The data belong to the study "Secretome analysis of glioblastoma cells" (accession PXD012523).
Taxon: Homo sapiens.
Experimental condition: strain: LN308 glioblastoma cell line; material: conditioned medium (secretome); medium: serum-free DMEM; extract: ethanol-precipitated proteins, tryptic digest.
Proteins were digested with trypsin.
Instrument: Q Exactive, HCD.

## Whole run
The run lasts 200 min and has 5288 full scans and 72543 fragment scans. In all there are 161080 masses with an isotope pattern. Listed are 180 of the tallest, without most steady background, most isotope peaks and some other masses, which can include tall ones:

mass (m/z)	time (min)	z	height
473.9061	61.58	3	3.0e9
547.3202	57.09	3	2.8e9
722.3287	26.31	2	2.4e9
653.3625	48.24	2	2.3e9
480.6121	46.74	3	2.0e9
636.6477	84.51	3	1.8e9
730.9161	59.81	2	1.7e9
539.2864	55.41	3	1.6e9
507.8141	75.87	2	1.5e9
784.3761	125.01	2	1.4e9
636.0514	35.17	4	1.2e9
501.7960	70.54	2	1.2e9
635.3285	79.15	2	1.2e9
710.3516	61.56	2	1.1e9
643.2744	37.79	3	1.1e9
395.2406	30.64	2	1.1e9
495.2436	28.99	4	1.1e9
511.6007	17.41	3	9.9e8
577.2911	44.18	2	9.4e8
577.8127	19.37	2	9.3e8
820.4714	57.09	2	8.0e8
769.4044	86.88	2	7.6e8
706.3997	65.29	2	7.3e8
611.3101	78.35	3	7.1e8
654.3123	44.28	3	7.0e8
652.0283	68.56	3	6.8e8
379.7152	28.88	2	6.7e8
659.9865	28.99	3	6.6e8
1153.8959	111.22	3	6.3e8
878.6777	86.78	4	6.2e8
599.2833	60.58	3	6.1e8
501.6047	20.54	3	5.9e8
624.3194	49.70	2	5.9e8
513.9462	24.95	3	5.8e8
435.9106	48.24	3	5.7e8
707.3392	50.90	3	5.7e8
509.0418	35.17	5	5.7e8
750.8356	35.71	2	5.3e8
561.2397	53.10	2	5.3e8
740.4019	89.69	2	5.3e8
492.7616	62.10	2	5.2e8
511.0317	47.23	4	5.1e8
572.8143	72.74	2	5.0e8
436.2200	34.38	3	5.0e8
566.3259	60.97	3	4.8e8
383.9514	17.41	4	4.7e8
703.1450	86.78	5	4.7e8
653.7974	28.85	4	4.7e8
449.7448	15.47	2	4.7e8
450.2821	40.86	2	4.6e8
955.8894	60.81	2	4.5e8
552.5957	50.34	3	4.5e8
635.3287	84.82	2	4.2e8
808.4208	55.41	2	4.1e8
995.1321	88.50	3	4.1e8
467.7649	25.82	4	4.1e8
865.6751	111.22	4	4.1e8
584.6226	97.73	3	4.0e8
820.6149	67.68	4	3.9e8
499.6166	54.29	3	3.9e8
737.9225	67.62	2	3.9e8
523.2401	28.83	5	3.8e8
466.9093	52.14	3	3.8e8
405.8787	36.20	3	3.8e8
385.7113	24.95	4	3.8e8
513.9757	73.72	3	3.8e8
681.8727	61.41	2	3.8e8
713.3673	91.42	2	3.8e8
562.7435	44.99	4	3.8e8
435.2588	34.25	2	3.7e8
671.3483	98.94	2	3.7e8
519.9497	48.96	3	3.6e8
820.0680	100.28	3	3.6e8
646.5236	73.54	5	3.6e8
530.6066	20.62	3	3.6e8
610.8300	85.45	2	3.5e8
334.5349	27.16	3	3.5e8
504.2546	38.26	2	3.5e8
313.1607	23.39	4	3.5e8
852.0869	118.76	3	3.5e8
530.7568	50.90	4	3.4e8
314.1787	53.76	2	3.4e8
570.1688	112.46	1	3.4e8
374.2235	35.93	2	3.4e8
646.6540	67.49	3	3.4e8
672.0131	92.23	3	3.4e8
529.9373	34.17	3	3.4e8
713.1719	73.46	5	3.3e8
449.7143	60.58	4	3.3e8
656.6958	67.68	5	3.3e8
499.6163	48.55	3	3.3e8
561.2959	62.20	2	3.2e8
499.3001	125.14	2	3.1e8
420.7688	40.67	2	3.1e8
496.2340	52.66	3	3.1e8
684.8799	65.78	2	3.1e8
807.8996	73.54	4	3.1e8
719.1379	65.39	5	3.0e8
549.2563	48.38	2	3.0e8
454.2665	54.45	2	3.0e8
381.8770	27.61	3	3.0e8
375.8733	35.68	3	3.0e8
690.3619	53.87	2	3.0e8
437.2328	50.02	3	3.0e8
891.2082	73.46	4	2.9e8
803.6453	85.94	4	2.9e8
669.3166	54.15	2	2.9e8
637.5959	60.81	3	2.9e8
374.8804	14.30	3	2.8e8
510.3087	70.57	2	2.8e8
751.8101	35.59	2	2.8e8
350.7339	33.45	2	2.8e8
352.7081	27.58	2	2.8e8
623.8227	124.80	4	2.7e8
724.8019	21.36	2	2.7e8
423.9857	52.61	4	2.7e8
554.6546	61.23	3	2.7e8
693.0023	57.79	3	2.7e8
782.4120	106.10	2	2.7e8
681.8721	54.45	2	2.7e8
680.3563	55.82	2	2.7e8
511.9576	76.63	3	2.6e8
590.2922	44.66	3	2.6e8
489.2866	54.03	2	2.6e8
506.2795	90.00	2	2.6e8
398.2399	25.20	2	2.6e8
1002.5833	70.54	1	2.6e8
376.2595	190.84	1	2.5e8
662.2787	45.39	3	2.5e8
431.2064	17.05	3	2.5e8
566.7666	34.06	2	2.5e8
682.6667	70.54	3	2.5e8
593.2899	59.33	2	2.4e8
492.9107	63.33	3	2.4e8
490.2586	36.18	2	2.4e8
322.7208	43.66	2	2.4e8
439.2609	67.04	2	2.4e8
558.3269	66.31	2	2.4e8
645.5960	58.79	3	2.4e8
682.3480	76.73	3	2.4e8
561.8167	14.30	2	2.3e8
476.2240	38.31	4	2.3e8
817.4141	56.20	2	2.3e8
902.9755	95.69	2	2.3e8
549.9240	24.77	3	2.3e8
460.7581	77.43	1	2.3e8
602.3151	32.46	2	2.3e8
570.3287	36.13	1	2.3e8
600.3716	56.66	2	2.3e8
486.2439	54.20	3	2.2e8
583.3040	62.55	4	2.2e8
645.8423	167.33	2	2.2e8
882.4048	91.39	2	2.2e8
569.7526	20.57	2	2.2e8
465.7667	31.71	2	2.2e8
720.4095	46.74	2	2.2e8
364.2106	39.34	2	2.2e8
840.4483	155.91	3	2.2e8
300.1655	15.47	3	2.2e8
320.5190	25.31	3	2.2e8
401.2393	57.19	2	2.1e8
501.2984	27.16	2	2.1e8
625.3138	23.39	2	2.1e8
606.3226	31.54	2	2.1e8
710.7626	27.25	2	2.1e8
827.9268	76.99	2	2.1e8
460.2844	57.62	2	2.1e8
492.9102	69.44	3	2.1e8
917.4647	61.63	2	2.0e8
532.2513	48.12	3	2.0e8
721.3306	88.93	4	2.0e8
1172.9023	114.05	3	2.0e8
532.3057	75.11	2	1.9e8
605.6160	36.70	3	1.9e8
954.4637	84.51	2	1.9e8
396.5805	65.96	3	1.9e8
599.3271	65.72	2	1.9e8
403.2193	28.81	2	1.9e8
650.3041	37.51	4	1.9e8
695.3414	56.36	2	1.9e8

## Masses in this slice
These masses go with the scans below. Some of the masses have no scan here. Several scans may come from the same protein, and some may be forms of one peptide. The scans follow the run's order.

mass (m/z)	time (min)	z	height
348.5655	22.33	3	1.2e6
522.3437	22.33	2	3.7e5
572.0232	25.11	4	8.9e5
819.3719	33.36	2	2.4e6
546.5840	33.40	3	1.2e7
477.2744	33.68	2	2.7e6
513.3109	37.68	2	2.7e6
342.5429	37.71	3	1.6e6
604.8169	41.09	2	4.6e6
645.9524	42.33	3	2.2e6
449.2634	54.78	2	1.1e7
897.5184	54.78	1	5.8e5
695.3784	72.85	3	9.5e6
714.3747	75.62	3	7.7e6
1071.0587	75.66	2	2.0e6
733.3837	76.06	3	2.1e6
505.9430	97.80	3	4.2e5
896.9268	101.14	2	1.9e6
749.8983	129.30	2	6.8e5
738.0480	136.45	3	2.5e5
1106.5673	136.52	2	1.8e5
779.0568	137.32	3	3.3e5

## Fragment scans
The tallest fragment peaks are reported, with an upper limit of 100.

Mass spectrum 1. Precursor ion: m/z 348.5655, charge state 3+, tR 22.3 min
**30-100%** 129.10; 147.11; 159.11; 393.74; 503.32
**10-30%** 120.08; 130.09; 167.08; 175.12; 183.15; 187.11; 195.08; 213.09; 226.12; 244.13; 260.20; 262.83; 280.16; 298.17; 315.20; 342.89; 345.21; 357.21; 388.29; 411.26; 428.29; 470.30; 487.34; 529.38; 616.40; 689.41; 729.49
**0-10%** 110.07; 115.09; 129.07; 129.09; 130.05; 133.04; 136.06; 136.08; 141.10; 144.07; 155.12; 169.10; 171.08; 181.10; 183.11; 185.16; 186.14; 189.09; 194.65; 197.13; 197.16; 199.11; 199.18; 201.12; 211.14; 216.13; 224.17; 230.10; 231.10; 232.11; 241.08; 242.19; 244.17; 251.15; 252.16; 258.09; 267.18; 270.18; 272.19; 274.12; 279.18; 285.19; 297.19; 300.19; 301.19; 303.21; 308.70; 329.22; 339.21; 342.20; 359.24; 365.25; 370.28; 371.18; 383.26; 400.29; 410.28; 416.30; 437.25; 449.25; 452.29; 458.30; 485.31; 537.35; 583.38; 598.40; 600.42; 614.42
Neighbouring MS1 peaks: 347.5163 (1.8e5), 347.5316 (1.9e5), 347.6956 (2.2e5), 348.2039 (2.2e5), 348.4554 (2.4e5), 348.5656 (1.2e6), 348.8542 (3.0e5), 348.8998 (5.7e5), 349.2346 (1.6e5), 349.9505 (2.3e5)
What it could be:
1) KSVLLDKIK	0.99
From: Collagen alpha-3(VI) chain (COL6A3, P12111)
Interpreted peaks:
| m/z | ion |
|---|---|
| 147.11 | y1 +K |
| 260.20 | y2 +I |
| 388.29 | y3 +K |
| 194.65 | y3^2 |
| 503.32 | y4 +D |
| 252.16 | y4^2 |
| 616.40 | y5 +L |
| 308.70 | y5^2 |
| 729.49 | y6 +L |
| 365.25 | y6^2 |
| 458.30 | y8^2 +SV |
| 216.13 | b2 +KS |
| 315.20 | b3 +V |
| 428.29 | b4 +L |
| 129.10 | y1-H2O |
| 130.09 | y1-NH3 |
| 242.19 | y2-H2O |
| 370.28 | y3-H2O |
| 186.14 | y3-NH3^2 |
| 485.31 | y4-H2O |
| 300.19 | y5-NH3^2 |
| 199.11 | b2-NH3 |
| 297.19 | b3-H2O |
| 298.17 | b3-NH3 |
| 410.28 | b4-H2O |
| 411.26 | b4-NH3 |
| 400.29 | a4 |
| 342.89 | parent-NH3^3 |
| 342.20 | int LLD |
| 357.21 | int LDK |
| 470.30 | int LLDK |

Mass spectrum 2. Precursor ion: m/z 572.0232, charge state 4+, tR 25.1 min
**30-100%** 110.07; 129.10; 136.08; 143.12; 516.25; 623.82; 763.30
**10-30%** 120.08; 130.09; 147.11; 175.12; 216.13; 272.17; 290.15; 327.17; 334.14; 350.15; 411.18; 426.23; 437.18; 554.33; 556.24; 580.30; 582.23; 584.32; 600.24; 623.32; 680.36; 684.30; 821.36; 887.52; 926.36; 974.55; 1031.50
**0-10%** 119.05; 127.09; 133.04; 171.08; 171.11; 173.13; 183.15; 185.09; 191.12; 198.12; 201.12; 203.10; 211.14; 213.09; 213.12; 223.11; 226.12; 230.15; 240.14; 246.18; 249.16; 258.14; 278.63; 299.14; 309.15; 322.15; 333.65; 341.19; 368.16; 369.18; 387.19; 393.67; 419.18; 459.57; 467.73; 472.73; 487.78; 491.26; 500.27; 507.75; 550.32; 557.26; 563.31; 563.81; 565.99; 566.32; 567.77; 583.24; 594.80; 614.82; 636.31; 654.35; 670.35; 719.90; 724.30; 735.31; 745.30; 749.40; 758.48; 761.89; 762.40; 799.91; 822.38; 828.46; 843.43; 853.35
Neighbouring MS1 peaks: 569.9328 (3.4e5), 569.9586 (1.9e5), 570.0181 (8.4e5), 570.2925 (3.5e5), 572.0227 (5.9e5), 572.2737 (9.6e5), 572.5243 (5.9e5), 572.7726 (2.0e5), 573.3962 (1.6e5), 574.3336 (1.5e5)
What it could be:
1) (+26.02)-EGHSYYYISKPIHQHEDR	0.80
From: Ephrin-A1 (EFNA1, P20827), if the peptide is right
Interpreted peaks:
| m/z | ion |
|---|---|
| 175.12 | y1 +R |
| 290.15 | y2 +D |
| 556.24 | y4 +HE |
| 278.63 | y4^2 |
| 684.30 | y5 +Q |
| 821.36 | y6 +H |
| 411.18 | y6^2 |
| 467.73 | y7^2 +I |
| 1031.50 | y8 +P |
| 516.25 | y8^2 |
| 580.30 | y9^2 +K |
| 623.82 | y10^2 +S |
| 680.36 | y11^2 +I |
| 761.89 | y12^2 +Y |
| 843.43 | y13^2 +Y |
| 213.09 | b2 +(+26.02)-EG |
| 350.15 | b3 +H |
| 437.18 | b4 +S |
| 600.24 | b5 +Y |
| 763.30 | b6 +Y |
| 926.36 | b7 +Y |
| 333.65 | y5-H2O^2 |
| 334.14 | y5-NH3^2 |
| 614.82 | y10-H2O^2 |
| 582.23 | b5-H2O |
| 745.30 | b6-H2O |
| 185.09 | a2 |
| 322.15 | a3 |
| 735.31 | a6 |
| 567.77 | parent-NH3^4 |
| 173.13 | int IS-CO |
| 183.15 | int PI-CO |
| 198.12 | int SK-H2O |
| 201.12 | int IS |
| 211.14 | int PI |
| 216.13 | int SK |
| 110.07 | imm H |
| 136.08 | imm Y |

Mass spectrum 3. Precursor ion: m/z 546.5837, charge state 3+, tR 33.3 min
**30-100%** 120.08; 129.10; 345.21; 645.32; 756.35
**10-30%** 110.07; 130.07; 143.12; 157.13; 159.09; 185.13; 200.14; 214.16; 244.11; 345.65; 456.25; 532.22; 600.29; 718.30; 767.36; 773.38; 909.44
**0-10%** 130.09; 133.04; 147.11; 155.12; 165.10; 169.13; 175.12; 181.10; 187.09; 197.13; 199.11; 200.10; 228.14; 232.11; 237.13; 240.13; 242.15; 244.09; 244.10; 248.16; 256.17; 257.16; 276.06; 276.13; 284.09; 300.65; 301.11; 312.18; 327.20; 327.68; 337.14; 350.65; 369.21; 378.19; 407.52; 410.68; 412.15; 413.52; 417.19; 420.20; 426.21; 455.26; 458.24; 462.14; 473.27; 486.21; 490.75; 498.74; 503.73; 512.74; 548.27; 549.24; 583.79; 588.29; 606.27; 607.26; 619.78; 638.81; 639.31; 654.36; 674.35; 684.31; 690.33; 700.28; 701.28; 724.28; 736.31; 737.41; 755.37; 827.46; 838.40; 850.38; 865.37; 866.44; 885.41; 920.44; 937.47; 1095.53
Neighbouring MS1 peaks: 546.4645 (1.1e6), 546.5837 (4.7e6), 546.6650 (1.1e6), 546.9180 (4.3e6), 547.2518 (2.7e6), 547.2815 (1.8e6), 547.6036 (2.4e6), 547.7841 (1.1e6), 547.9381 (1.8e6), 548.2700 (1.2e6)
What it could be:
1) KQC(+57.02)DWFQGDQPTK	0.99
From: Collagen alpha-3(VI) chain (COL6A3, P12111)
Interpreted peaks:
| m/z | ion |
|---|---|
| 147.11 | y1 +K |
| 248.16 | y2 +T |
| 345.21 | y3 +P |
| 473.27 | y4 +Q |
| 588.29 | y5 +D |
| 645.32 | y6 +G |
| 773.38 | y7 +Q |
| 920.44 | y8 +F |
| 257.16 | b2 +KQ |
| 417.19 | b3 +C(+57.02) |
| 532.22 | b4 +D |
| 718.30 | b5 +W |
| 865.37 | b6 +F |
| 129.10 | y1-H2O |
| 130.09 | y1-NH3 |
| 327.20 | y3-H2O |
| 455.26 | y4-H2O |
| 456.25 | y4-NH3 |
| 228.14 | y4-H2O^2 |
| 755.37 | y7-H2O |
| 756.35 | y7-NH3 |
| 378.19 | y7-H2O^2 |
| 240.13 | b2-NH3 |
| 120.08 | b2-H2O^2 |
| 700.28 | b5-H2O |
| 701.28 | b5-NH3 |
| 350.65 | b5-H2O^2 |
| 181.10 | int PT-H2O |
| 199.11 | int PT |
| 244.09 | int DQ |
| 276.06 | int C(+57.02)D |
| 276.13 | int FQ |
| 301.11 | int QGD |
| 462.14 | int C(+57.02)DW |
| 133.04 | imm C(cam) |
| 159.09 | imm W |

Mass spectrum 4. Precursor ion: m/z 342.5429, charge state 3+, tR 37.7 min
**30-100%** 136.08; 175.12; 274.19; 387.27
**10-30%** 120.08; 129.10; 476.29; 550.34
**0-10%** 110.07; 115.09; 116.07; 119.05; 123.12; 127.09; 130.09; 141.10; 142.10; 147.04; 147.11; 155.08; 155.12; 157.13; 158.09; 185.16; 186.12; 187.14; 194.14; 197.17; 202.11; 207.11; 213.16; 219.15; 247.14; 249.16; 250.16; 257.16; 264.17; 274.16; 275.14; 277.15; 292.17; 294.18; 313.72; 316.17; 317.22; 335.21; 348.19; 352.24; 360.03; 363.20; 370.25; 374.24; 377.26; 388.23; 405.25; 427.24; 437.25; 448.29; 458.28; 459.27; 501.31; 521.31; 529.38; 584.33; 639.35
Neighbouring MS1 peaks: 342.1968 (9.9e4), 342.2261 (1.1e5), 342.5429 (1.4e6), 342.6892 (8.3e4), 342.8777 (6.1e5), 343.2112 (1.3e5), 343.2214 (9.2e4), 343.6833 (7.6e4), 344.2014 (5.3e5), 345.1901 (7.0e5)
What it could be:
1) KYIAYLVR	0.99
From: Collagen alpha-3(VI) chain (COL6A3, P12111)
Interpreted peaks:
| m/z | ion |
|---|---|
| 175.12 | y1 +R |
| 274.19 | y2 +V |
| 387.27 | y3 +L |
| 194.14 | y3^2 |
| 550.34 | y4 +Y |
| 292.17 | b2 +KY |
| 405.25 | b3 +I |
| 476.29 | b4 +A |
| 639.35 | b5 +Y |
| 158.09 | y1-NH3 |
| 257.16 | y2-NH3 |
| 274.16 | b2-H2O |
| 275.14 | b2-NH3 |
| 458.28 | b4-H2O |
| 264.17 | a2 |
| 377.26 | a3 |
| 448.29 | a4 |
| 185.16 | int LV-CO |
| 213.16 | int LV |
| 249.16 | int YI-CO |
| 277.15 | int YI |
| 348.19 | int YIA |
| 136.08 | imm Y |

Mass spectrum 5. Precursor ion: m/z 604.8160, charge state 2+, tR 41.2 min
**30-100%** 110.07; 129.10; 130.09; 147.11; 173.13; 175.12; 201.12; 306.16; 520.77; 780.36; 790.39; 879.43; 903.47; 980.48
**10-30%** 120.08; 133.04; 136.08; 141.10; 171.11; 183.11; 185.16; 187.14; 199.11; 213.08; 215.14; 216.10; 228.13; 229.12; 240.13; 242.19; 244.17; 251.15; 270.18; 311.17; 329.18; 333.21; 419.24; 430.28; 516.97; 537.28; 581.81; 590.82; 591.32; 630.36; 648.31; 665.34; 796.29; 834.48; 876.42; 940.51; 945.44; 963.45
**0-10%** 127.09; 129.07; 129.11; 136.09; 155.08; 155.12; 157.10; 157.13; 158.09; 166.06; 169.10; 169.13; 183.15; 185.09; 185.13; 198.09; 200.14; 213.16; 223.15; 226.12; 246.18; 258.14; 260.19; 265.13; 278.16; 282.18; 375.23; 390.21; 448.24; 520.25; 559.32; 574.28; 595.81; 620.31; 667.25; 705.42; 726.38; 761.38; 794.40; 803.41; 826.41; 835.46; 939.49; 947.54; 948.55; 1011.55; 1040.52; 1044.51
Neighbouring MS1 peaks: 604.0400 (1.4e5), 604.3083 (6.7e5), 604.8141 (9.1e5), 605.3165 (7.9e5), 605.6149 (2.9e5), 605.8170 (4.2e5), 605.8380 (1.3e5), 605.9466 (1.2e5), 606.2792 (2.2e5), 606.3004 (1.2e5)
What it could be:
1) (+26.02)-AAHLC(+57.02)AEAALR	0.80
From: Proliferation-associated protein 2G4 (PA2G4, Q9UQ80), if the peptide is right
Interpreted peaks:
| m/z | ion |
|---|---|
| 175.12 | y1 +R |
| 430.28 | y4 +AAL |
| 559.32 | y5 +E |
| 630.36 | y6 +A |
| 790.39 | y7 +C(+57.02) |
| 903.47 | y8 +L |
| 520.77 | y9^2 +H |
| 169.10 | b2 +(+26.02)-AA |
| 306.16 | b3 +H |
| 419.24 | b4 +L |
| 158.09 | y1-NH3 |
| 141.10 | a2 |
| 278.16 | a3 |
| 595.81 | parent-H2O^2 |
| 110.07 | imm H |
| 133.04 | imm C(cam) |

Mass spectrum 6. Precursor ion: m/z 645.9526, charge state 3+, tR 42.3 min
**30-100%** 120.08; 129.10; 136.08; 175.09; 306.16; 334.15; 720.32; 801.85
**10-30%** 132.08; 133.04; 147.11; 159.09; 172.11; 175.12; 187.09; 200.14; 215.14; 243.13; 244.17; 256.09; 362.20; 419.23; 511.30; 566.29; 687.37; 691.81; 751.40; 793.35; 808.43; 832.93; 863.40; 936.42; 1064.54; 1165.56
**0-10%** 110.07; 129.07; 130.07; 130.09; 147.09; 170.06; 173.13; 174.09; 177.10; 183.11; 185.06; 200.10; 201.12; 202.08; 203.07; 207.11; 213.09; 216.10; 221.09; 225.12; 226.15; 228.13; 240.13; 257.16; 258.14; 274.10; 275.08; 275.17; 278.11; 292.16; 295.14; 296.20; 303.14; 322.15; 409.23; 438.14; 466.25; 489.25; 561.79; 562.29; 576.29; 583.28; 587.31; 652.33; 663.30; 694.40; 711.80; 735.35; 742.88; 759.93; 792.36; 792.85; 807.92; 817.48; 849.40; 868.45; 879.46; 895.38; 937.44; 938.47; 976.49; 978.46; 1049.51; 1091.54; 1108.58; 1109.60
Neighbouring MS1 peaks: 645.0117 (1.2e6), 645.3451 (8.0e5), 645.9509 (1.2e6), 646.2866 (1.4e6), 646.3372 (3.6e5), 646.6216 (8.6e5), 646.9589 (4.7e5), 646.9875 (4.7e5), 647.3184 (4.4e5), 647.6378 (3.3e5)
What it could be:
1) FWYGGC(+57.02)GGNENKFGSQK	0.99
From: Collagen alpha-3(VI) chain (COL6A3, P12111)
Interpreted peaks:
| m/z | ion |
|---|---|
| 147.11 | y1 +K |
| 275.17 | y2 +Q |
| 362.20 | y3 +S |
| 419.23 | y4 +G |
| 566.29 | y5 +F |
| 808.43 | y7 +NK |
| 1165.56 | y11 |
| 583.28 | y11^2 |
| 663.30 | y12^2 +C(+57.02) |
| 691.81 | y13^2 +G |
| 720.32 | y14^2 +G |
| 801.85 | y15^2 +Y |
| 334.15 | b2 +FW |
| 129.10 | y1-H2O |
| 130.09 | y1-NH3 |
| 257.16 | y2-H2O |
| 258.14 | y2-NH3 |
| 711.80 | y14-NH3^2 |
| 792.85 | y15-H2O^2 |
| 793.35 | y15-NH3^2 |
| 306.16 | a2 |
| 275.08 | int GGC(+57.02) |
| 278.11 | int YGG |
| 438.14 | int YGGC(+57.02) |
| 120.08 | imm F |
| 133.04 | imm C(cam) |
| 136.08 | imm Y |
| 159.09 | imm W |

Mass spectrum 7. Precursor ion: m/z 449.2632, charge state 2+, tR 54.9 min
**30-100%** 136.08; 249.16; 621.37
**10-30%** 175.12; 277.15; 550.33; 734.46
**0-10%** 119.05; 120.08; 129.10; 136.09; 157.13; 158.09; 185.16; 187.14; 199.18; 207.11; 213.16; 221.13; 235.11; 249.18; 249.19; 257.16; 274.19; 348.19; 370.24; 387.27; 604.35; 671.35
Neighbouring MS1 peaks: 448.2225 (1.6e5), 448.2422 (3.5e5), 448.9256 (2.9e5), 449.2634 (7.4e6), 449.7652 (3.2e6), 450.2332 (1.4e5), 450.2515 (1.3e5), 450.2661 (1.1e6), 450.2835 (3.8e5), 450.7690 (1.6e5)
Compared with scan 4, the neutral mass is about 128.10 Da lighter. Recurring here: that scan's y1, y2, y3 and y4. Shifted by that mass: that scan's b3 to 277.15 (b2 here), b4 to 348.19 (b3 here).
What it could be:
1) YIAYLVR	0.99
From: Collagen alpha-3(VI) chain (COL6A3, P12111)
Interpreted peaks:
| m/z | ion |
|---|---|
| 175.12 | y1 +R |
| 274.19 | y2 +V |
| 387.27 | y3 +L |
| 550.33 | y4 +Y |
| 621.37 | y5 +A |
| 734.46 | y6 +I |
| 277.15 | b2 +YI |
| 348.19 | b3 +A |
| 158.09 | y1-NH3 |
| 257.16 | y2-NH3 |
| 370.24 | y3-NH3 |
| 604.35 | y5-NH3 |
| 249.16 | a2 |
| 185.16 | int LV-CO |
| 207.11 | int AY-CO |
| 213.16 | int LV |
| 235.11 | int AY |
| 136.08 | imm Y |

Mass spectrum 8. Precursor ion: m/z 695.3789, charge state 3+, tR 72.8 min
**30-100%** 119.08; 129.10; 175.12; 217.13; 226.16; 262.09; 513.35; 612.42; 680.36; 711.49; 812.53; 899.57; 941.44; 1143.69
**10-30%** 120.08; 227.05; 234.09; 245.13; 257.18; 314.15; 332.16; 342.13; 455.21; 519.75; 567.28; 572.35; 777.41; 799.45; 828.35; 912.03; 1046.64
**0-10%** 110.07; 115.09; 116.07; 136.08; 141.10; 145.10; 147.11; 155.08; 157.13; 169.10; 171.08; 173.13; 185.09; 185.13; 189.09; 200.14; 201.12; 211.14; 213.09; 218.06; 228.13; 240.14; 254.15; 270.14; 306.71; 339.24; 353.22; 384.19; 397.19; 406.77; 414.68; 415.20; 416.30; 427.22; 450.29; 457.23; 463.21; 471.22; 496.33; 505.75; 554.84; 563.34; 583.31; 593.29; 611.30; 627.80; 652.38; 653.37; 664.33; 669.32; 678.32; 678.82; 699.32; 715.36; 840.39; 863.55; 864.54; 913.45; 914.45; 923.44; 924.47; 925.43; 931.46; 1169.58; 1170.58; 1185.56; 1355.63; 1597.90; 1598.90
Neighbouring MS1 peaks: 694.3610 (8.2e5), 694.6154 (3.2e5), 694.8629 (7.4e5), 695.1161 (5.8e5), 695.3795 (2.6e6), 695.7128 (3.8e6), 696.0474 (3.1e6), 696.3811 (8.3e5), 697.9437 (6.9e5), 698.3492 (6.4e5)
What it could be:
1) VTGVTNYVM(+15.99)QYVTVPLRK	0.80
2) VTGVTNYVM(+15.99)QYTVVPLRK	0.10
From: MAP7 domain-containing protein 3 (MAP7D3, Q8IWC1), if the peptide is right
Interpreted peaks, assuming the first:
| m/z | ion |
|---|---|
| 147.11 | y1 +K |
| 416.30 | y3 +LR |
| 513.35 | y4 +P |
| 257.18 | y4^2 |
| 612.42 | y5 +V |
| 306.71 | y5^2 |
| 812.53 | y7 +VT |
| 406.77 | y7^2 |
| 201.12 | b2 +VT |
| 129.10 | y1-H2O |
| 200.14 | y3-NH3^2 |
| 496.33 | y4-NH3 |
| 240.14 | b3-H2O |
| 173.13 | a2 |
| 136.08 | imm Y |

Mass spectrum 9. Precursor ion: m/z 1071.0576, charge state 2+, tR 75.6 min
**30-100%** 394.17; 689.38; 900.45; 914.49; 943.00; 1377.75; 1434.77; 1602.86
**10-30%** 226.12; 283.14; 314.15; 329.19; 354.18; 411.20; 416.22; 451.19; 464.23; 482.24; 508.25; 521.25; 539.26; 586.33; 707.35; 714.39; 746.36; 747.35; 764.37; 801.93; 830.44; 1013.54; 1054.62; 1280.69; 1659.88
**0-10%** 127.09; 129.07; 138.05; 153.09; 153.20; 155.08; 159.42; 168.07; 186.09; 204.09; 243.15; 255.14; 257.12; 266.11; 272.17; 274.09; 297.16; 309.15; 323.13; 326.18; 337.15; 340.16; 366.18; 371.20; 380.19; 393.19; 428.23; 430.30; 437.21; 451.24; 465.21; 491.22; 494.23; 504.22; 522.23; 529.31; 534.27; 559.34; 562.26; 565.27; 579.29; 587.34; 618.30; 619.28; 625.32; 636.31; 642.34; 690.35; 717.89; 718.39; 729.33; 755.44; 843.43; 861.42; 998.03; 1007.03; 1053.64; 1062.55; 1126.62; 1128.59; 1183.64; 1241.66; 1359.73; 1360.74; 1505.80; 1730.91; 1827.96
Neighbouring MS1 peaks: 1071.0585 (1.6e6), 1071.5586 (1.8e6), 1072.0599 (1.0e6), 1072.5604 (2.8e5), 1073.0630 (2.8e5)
What it could be:
1) GAQGPAGPAGPPGLIGEQGISGPR	0.99
From: Collagen alpha-3(VI) chain (COL6A3, P12111)
Interpreted peaks:
| m/z | ion |
|---|---|
| 272.17 | y2 +PR |
| 329.19 | y3 +G |
| 416.22 | y4 +S |
| 529.31 | y5 +I |
| 586.33 | y6 +G |
| 714.39 | y7 +Q |
| 843.43 | y8 +E |
| 900.45 | y9 +G |
| 1013.54 | y10 +I |
| 1126.62 | y11 +L |
| 1183.64 | y12 +G |
| 1280.69 | y13 +P |
| 1377.75 | y14 +P |
| 689.38 | y14^2 |
| 1434.77 | y15 +G |
| 717.89 | y15^2 |
| 1505.80 | y16 +A |
| 1602.86 | y17 +P |
| 801.93 | y17^2 |
| 1659.88 | y18 +G |
| 830.44 | y18^2 |
| 1730.91 | y19 +A |
| 1827.96 | y20 +P |
| 914.49 | y20^2 |
| 943.00 | y21^2 +G |
| 1007.03 | y22^2 +Q |
| 129.07 | b2 +GA |
| 257.12 | b3 +Q |
| 314.15 | b4 +G |
| 411.20 | b5 +P |
| 482.24 | b6 +A |
| 539.26 | b7 +G |
| 636.31 | b8 +P |
| 707.35 | b9 +A |
| 764.37 | b10 +G |
| 861.42 | b11 +P |
| 1128.59 | b14 +PGL |
| 1241.66 | b15 +I |
| 255.14 | y2-NH3 |
| 1359.73 | y14-H2O |
| 998.03 | y22-H2O^2 |
| 393.19 | b5-H2O |
| 394.17 | b5-NH3 |
| 464.23 | b6-H2O |
| 465.21 | b6-NH3 |
| 521.25 | b7-H2O |
| 522.23 | b7-NH3 |
| 618.30 | b8-H2O |
| 619.28 | b8-NH3 |
| 746.36 | b10-H2O |
| 747.35 | b10-NH3 |
| 1062.55 | parent-NH3^2 |
| 127.09 | int GP-CO |
| 155.08 | int GP |
| 226.12 | int GPA |
| 283.14 | int QGP |
| 297.16 | int AGPA |
| 309.15 | int GPPG |
| 354.18 | int AQGP |
| 718.39 | y15^2 M+1 |
| 1360.74 | y14-H2O M+1 |

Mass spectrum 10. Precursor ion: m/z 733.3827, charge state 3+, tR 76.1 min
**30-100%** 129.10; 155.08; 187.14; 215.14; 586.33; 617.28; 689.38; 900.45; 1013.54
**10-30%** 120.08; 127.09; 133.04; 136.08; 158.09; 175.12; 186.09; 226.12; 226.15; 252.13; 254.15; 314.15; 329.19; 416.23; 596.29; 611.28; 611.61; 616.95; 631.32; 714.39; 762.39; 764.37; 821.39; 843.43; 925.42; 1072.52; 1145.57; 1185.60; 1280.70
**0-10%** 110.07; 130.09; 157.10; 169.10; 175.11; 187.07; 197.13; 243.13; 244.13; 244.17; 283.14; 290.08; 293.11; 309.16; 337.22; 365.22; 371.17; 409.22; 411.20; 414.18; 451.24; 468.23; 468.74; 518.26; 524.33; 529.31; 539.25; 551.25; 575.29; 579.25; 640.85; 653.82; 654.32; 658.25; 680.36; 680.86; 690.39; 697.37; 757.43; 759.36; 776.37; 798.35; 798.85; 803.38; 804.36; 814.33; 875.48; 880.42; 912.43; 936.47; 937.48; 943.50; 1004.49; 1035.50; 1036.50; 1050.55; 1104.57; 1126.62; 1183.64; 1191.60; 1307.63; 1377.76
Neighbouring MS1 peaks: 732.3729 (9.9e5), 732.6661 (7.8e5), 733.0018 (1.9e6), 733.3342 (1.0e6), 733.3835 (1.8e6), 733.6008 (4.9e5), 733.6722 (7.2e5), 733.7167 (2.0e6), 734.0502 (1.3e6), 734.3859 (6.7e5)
Relative to scan 9, this peptide measures about 57.03 Da heavier. Recurring here: scan 9's y8, y9, y10, y11, y12, y13, y14 and y14^2. Moved by the same mass: that scan's b2 to 186.09, b3 to 314.15, b4 to 371.17, b6 to 539.25, b9 to 764.37.
What it could be:
1) (+57.02)-GAQGPAGPAGPPGLIGEQGISGPR	0.60
From: Collagen alpha-3(VI) chain (COL6A3, P12111), if the peptide is right
Interpreted peaks:
| m/z | ion |
|---|---|
| 175.12 | y1 +R |
| 329.19 | y3 +GP |
| 416.23 | y4 +S |
| 529.31 | y5 +I |
| 586.33 | y6 +G |
| 714.39 | y7 +Q |
| 843.43 | y8 +E |
| 900.45 | y9 +G |
| 1013.54 | y10 +I |
| 1126.62 | y11 +L |
| 1183.64 | y12 +G |
| 1280.70 | y13 +P |
| 640.85 | y13^2 |
| 1377.76 | y14 +P |
| 689.38 | y14^2 |
| 186.09 | b2 +(+57.02)-GA |
| 314.15 | b3 +Q |
| 371.17 | b4 +G |
| 539.25 | b6 +PA |
| 764.37 | b9 +GPA |
| 821.39 | b10 +G |
| 1072.52 | b13 +PPG |
| 1185.60 | b14 +L |
| 697.37 | y7-NH3 |
| 680.86 | y14-NH3^2 |
| 579.25 | b7-NH3 |
| 803.38 | b10-H2O |
| 804.36 | b10-NH3 |
| 158.09 | a2 |
| 127.09 | int GP-CO |
| 155.08 | int GP |
| 169.10 | int PA |
| 187.07 | int GE |
| 226.12 | int GPA |
| 252.13 | int GPP |
| 283.14 | int QGP |
| 309.16 | int GPPG |
| 365.22 | int PPGL |

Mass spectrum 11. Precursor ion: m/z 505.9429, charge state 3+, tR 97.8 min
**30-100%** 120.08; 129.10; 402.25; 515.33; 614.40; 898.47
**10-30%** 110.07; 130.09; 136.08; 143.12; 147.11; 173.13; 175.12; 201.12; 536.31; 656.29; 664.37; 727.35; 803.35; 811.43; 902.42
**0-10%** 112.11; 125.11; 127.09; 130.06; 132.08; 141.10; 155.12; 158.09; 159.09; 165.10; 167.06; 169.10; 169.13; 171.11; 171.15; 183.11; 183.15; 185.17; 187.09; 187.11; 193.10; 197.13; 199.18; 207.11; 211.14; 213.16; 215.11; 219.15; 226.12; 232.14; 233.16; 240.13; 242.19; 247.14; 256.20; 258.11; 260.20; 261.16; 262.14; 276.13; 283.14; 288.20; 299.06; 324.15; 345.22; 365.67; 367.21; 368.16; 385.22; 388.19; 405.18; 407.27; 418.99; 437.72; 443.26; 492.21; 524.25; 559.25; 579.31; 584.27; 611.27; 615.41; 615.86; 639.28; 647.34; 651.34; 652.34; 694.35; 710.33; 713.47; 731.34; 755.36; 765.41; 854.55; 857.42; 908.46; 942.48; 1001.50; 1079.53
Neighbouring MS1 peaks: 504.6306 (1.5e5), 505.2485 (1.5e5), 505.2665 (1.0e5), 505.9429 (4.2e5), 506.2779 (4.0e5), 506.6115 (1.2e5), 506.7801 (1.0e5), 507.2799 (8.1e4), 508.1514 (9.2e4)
What it could be:
1) C(+57.02)KGYFFVVLGIGR	0.95
From: Collagen alpha-3(VI) chain (COL6A3, P12111)
Interpreted peaks:
| m/z | ion |
|---|---|
| 175.12 | y1 +R |
| 232.14 | y2 +G |
| 345.22 | y3 +I |
| 402.25 | y4 +G |
| 515.33 | y5 +L |
| 614.40 | y6 +V |
| 713.47 | y7 +V |
| 656.29 | b5 |
| 803.35 | b6 +F |
| 902.42 | b7 +V |
| 1001.50 | b8 +V |
| 158.09 | y1-NH3 |
| 215.11 | y2-NH3 |
| 385.22 | y4-NH3 |
| 143.12 | int LG-CO |
| 171.11 | int LG |
| 185.17 | int VL-CO |
| 213.16 | int VL |
| 219.15 | int FV-CO |
| 247.14 | int FV |
| 368.16 | int GYF |
| 120.08 | imm F |
| 136.08 | imm Y |

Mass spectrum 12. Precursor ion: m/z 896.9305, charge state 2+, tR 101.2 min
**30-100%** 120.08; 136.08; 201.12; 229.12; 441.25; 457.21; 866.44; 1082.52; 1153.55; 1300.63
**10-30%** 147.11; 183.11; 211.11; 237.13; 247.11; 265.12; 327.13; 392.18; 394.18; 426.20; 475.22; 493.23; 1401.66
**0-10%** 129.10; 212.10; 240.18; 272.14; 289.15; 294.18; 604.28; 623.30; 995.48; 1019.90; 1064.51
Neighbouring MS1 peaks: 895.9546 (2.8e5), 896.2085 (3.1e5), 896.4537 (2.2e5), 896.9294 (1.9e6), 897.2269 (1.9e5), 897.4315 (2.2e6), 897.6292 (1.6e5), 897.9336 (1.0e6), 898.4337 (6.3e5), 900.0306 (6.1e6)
What it could be:
1) EVYTFASEPNDVFFK	0.90
From: Collagen alpha-3(VI) chain (COL6A3, P12111)
Interpreted peaks:
| m/z | ion |
|---|---|
| 147.11 | y1 +K |
| 294.18 | y2 +F |
| 441.25 | y3 +F |
| 866.44 | y7 |
| 995.48 | y8 +E |
| 1153.55 | y10 +AS |
| 1300.63 | y11 +F |
| 1401.66 | y12 +T |
| 229.12 | b2 +EV |
| 392.18 | b3 +Y |
| 493.23 | b4 +T |
| 129.10 | y1-H2O |
| 211.11 | b2-H2O |
| 475.22 | b4-H2O |
| 201.12 | a2 |
| 212.10 | int PN |
| 237.13 | int YT-CO |
| 247.11 | int YT-H2O |
| 265.12 | int YT |
| 327.13 | int PND |
| 426.20 | int PNDV |
| 120.08 | imm F |
| 136.08 | imm Y |

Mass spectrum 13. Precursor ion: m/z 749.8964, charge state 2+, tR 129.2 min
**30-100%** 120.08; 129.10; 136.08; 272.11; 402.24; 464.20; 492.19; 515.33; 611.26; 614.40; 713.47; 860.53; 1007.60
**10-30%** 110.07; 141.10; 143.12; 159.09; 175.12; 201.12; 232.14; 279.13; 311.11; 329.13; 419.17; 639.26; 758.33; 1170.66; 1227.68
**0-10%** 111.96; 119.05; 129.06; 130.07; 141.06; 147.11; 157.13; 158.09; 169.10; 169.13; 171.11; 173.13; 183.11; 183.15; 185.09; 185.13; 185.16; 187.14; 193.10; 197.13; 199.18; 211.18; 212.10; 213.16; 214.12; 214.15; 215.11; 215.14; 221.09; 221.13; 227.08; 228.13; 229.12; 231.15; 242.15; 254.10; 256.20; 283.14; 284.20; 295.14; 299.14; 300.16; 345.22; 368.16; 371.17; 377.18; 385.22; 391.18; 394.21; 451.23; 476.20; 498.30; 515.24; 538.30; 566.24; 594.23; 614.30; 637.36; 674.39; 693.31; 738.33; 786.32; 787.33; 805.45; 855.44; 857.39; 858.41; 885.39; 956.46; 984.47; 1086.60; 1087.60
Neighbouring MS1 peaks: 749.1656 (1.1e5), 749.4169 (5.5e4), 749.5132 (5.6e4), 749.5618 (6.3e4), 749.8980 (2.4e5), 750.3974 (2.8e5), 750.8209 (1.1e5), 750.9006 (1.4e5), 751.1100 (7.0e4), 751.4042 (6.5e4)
Compared with scan 11, this peptide measures about 17.03 Da lighter. The peaks in common include that scan's y1, y2, y3, y4, y5, y6 and y7. Shifted by that mass: scan 11's b5 to 639.26, b7 to 885.39, b8 to 984.47.
What it could be:
1) C(+39.99)KGYFFVVLGIGR	0.75
From: Collagen alpha-3(VI) chain (COL6A3, P12111), if the peptide is right
Interpreted peaks:
| m/z | ion |
|---|---|
| 175.12 | y1 +R |
| 232.14 | y2 +G |
| 345.22 | y3 +I |
| 402.24 | y4 +G |
| 515.33 | y5 +L |
| 614.40 | y6 +V |
| 713.47 | y7 +V |
| 860.53 | y8 +F |
| 1007.60 | y9 +F |
| 1170.66 | y10 +Y |
| 1227.68 | y11 +G |
| 272.11 | b2 +C(+39.99)K |
| 329.13 | b3 +G |
| 492.19 | b4 +Y |
| 639.26 | b5 +F |
| 885.39 | b7 +FV |
| 984.47 | b8 +V |
| 158.09 | y1-NH3 |
| 215.11 | y2-NH3 |
| 385.22 | y4-NH3 |
| 498.30 | y5-NH3 |
| 254.10 | b2-H2O |
| 311.11 | b3-H2O |
| 464.20 | a4 |
| 611.26 | a5 |
| 956.46 | a8 |
| 143.12 | int LG-CO |
| 171.11 | int LG |
| 185.16 | int VL-CO |
| 193.10 | int GY-CO |
| 213.16 | int VL |
| 221.09 | int GY |
| 228.13 | int GIG |
| 284.20 | int LGI |
| 295.14 | int FF |
| 368.16 | int GYF |
| 394.21 | int FFV |
| 120.08 | imm F |
| 136.08 | imm Y |

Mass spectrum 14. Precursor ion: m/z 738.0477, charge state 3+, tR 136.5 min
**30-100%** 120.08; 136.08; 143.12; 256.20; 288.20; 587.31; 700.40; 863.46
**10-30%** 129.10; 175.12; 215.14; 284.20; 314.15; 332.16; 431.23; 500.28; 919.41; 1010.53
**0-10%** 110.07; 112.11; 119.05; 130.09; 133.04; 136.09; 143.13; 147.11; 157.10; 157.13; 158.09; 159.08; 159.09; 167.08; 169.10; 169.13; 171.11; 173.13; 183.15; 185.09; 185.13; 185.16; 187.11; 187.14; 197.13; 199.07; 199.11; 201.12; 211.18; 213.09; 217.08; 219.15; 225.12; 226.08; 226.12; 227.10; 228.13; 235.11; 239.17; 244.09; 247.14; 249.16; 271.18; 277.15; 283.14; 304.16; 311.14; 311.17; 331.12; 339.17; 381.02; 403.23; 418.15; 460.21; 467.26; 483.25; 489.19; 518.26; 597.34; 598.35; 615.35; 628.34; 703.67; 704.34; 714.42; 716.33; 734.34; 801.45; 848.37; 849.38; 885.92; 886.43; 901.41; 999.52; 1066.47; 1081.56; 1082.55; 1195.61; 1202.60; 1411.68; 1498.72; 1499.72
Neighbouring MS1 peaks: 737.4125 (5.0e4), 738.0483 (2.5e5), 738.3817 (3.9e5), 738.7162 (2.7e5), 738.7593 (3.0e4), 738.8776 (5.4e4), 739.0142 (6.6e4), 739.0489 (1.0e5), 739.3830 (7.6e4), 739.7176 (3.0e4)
What it could be:
1) (+57.02)-LLPSFVSSENAFYLSPDIR	0.85
From: Collagen alpha-3(VI) chain (COL6A3, P12111)
Interpreted peaks:
| m/z | ion |
|---|---|
| 175.12 | y1 +R |
| 288.20 | y2 +I |
| 403.23 | y3 +D |
| 500.28 | y4 +P |
| 587.31 | y5 +S |
| 700.40 | y6 +L |
| 863.46 | y7 +Y |
| 1010.53 | y8 +F |
| 1081.56 | y9 +A |
| 1195.61 | y10 +N |
| 1411.68 | y12 +SE |
| 1498.72 | y13 +S |
| 171.11 | b1 +(+57.02)-L |
| 284.20 | b2 +L |
| 615.35 | b5 +PSF |
| 714.42 | b6 +V |
| 801.45 | b7 +S |
| 1202.60 | b11 |
| 158.09 | y1-NH3 |
| 271.18 | y2-NH3 |
| 483.25 | y4-NH3 |
| 597.34 | b5-H2O |
| 999.52 | b9-H2O |
| 143.12 | a1 |
| 256.20 | a2 |
| 157.10 | int PS-CO |
| 167.08 | int PS-H2O |
| 169.10 | int VS-H2O |
| 173.13 | int LS-CO |
| 185.09 | int PS |
| 187.11 | int VS |
| 199.07 | int SE-H2O |
| 201.12 | int LS |
| 213.09 | int PD |
| 217.08 | int SE |
| 219.15 | int FV-CO |
| 226.08 | int EN-H2O |
| 235.11 | int SF |
| 244.09 | int EN |
| 247.14 | int FV |
| 249.16 | int YL-CO |
| 277.15 | int YL |
| 283.14 | int FY-CO |
| 311.14 | int FY |
| 314.15 | int PSF-H2O |
| 331.12 | int SEN |
| 332.16 | int PSF |
| 418.15 | int SSEN |
| 431.23 | int PSFV |
| 518.26 | int PSFVS |
| 120.08 | imm F |
| 136.08 | imm Y |
| 1499.72 | y13 M+1 |

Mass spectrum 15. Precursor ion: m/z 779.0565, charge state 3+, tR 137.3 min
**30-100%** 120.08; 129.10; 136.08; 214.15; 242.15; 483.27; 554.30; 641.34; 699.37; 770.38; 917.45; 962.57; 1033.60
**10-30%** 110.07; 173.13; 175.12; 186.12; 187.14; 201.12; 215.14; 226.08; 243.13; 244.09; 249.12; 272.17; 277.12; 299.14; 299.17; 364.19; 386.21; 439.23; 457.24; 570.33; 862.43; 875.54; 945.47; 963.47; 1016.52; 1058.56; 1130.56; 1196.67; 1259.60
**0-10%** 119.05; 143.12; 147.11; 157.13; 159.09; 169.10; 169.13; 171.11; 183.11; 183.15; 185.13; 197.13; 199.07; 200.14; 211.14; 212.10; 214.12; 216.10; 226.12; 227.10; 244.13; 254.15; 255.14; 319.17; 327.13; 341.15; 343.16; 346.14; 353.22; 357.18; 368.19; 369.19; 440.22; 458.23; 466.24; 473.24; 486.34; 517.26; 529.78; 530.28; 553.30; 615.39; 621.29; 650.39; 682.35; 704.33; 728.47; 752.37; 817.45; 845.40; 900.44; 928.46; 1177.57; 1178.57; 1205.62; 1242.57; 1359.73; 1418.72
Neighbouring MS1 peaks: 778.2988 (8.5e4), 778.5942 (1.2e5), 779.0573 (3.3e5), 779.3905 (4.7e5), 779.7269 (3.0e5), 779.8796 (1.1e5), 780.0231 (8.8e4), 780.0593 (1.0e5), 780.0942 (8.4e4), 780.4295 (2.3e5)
What it could be:
1) (+57.02)-ALGSAIEYTIENVFESAPNPR	0.35
From: Collagen alpha-3(VI) chain (COL6A3, P12111), if the peptide is right
Interpreted peaks:
| m/z | ion |
|---|---|
| 175.12 | y1 +R |
| 272.17 | y2 +P |
| 483.27 | y4 +PN |
| 554.30 | y5 +A |
| 641.34 | y6 +S |
| 770.38 | y7 +E |
| 917.45 | y8 +F |
| 1016.52 | y9 +V |
| 1130.56 | y10 +N |
| 1259.60 | y11 +E |
| 242.15 | b2 +(+57.02)-AL |
| 299.17 | b3 +G |
| 386.21 | b4 +S |
| 457.24 | b5 +A |
| 570.33 | b6 +I |
| 699.37 | b7 +E |
| 862.43 | b8 +Y |
| 963.47 | b9 +T |
| 1418.72 | b13 |
| 255.14 | y2-NH3 |
| 369.19 | y3-NH3 |
| 466.24 | y4-NH3 |
| 752.37 | y7-H2O |
| 1242.57 | y11-NH3 |
| 368.19 | b4-H2O |
| 439.23 | b5-H2O |
| 945.47 | b9-H2O |
| 1058.56 | b10-H2O |
| 214.15 | a2 |
| 143.12 | int LG-CO |
| 157.13 | int AI-CO |
| 169.10 | int AP |
| 171.11 | int LG |
| 185.13 | int AI |
| 186.12 | int NV-CO |
| 187.14 | int TI-CO |
| 197.13 | int TI-H2O |
| 212.10 | int PN |
| 214.12 | int NV |
| 215.14 | int TI |
| 216.10 | int GSA |
| 226.08 | int EN-H2O |
| 243.13 | int IE |
| 244.09 | int EN |
| 249.12 | int FE-CO |
| 277.12 | int FE |
| 343.16 | int ENV |
| 357.18 | int IEN |
| 120.08 | imm F |
| 136.08 | imm Y |

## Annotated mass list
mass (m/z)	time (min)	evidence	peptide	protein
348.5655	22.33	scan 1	KSVLLDKIK	COL6A3
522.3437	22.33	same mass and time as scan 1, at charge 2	KSVLLDKIK	COL6A3
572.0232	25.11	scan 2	(+26.02)-EGHSYYYISKPIHQHEDR (uncertain)	EFNA1, if the peptide is right
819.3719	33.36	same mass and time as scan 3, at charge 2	KQC(+57.02)DWFQGDQPTK	COL6A3
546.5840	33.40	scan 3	KQC(+57.02)DWFQGDQPTK	COL6A3
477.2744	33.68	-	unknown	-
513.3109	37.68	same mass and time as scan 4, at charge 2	KYIAYLVR	COL6A3
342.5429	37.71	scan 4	KYIAYLVR	COL6A3
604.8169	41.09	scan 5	(+26.02)-AAHLC(+57.02)AEAALR (uncertain)	PA2G4, if the peptide is right
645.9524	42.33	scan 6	FWYGGC(+57.02)GGNENKFGSQK	COL6A3
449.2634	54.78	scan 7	YIAYLVR	COL6A3
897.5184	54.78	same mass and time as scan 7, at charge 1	YIAYLVR	COL6A3
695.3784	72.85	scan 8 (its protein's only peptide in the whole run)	VTGVTNYVM(+15.99)QYVTVPLRK (uncertain)	MAP7D3, if the peptide is right (rests on one peptide)
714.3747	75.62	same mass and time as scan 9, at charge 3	GAQGPAGPAGPPGLIGEQGISGPR	COL6A3
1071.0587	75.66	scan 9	GAQGPAGPAGPPGLIGEQGISGPR	COL6A3
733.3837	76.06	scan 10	(+57.02)-GAQGPAGPAGPPGLIGEQGISGPR (uncertain)	COL6A3, if the peptide is right
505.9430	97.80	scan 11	C(+57.02)KGYFFVVLGIGR	COL6A3
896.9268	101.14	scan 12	EVYTFASEPNDVFFK	COL6A3
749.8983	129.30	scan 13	C(+39.99)KGYFFVVLGIGR (uncertain)	COL6A3, if the peptide is right
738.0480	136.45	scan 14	(+57.02)-LLPSFVSSENAFYLSPDIR	COL6A3
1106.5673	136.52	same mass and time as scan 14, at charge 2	(+57.02)-LLPSFVSSENAFYLSPDIR	COL6A3
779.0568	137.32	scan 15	(+57.02)-ALGSAIEYTIENVFESAPNPR (only a guess)	COL6A3, if the peptide is right

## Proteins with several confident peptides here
- Scans 1, 3, 4, 6, 7, 9, 11, 12 and 14: 9 peptides of Collagen alpha-3(VI) chain (COL6A3, P12111). These scans cover residues 2228-2251, 2466-2474, 2640-2647, 2764-2776, 2782-2796, 2815-2846 and 3140-3156 of its 3177 residues. Scans 10, 13 and 15 may belong here too.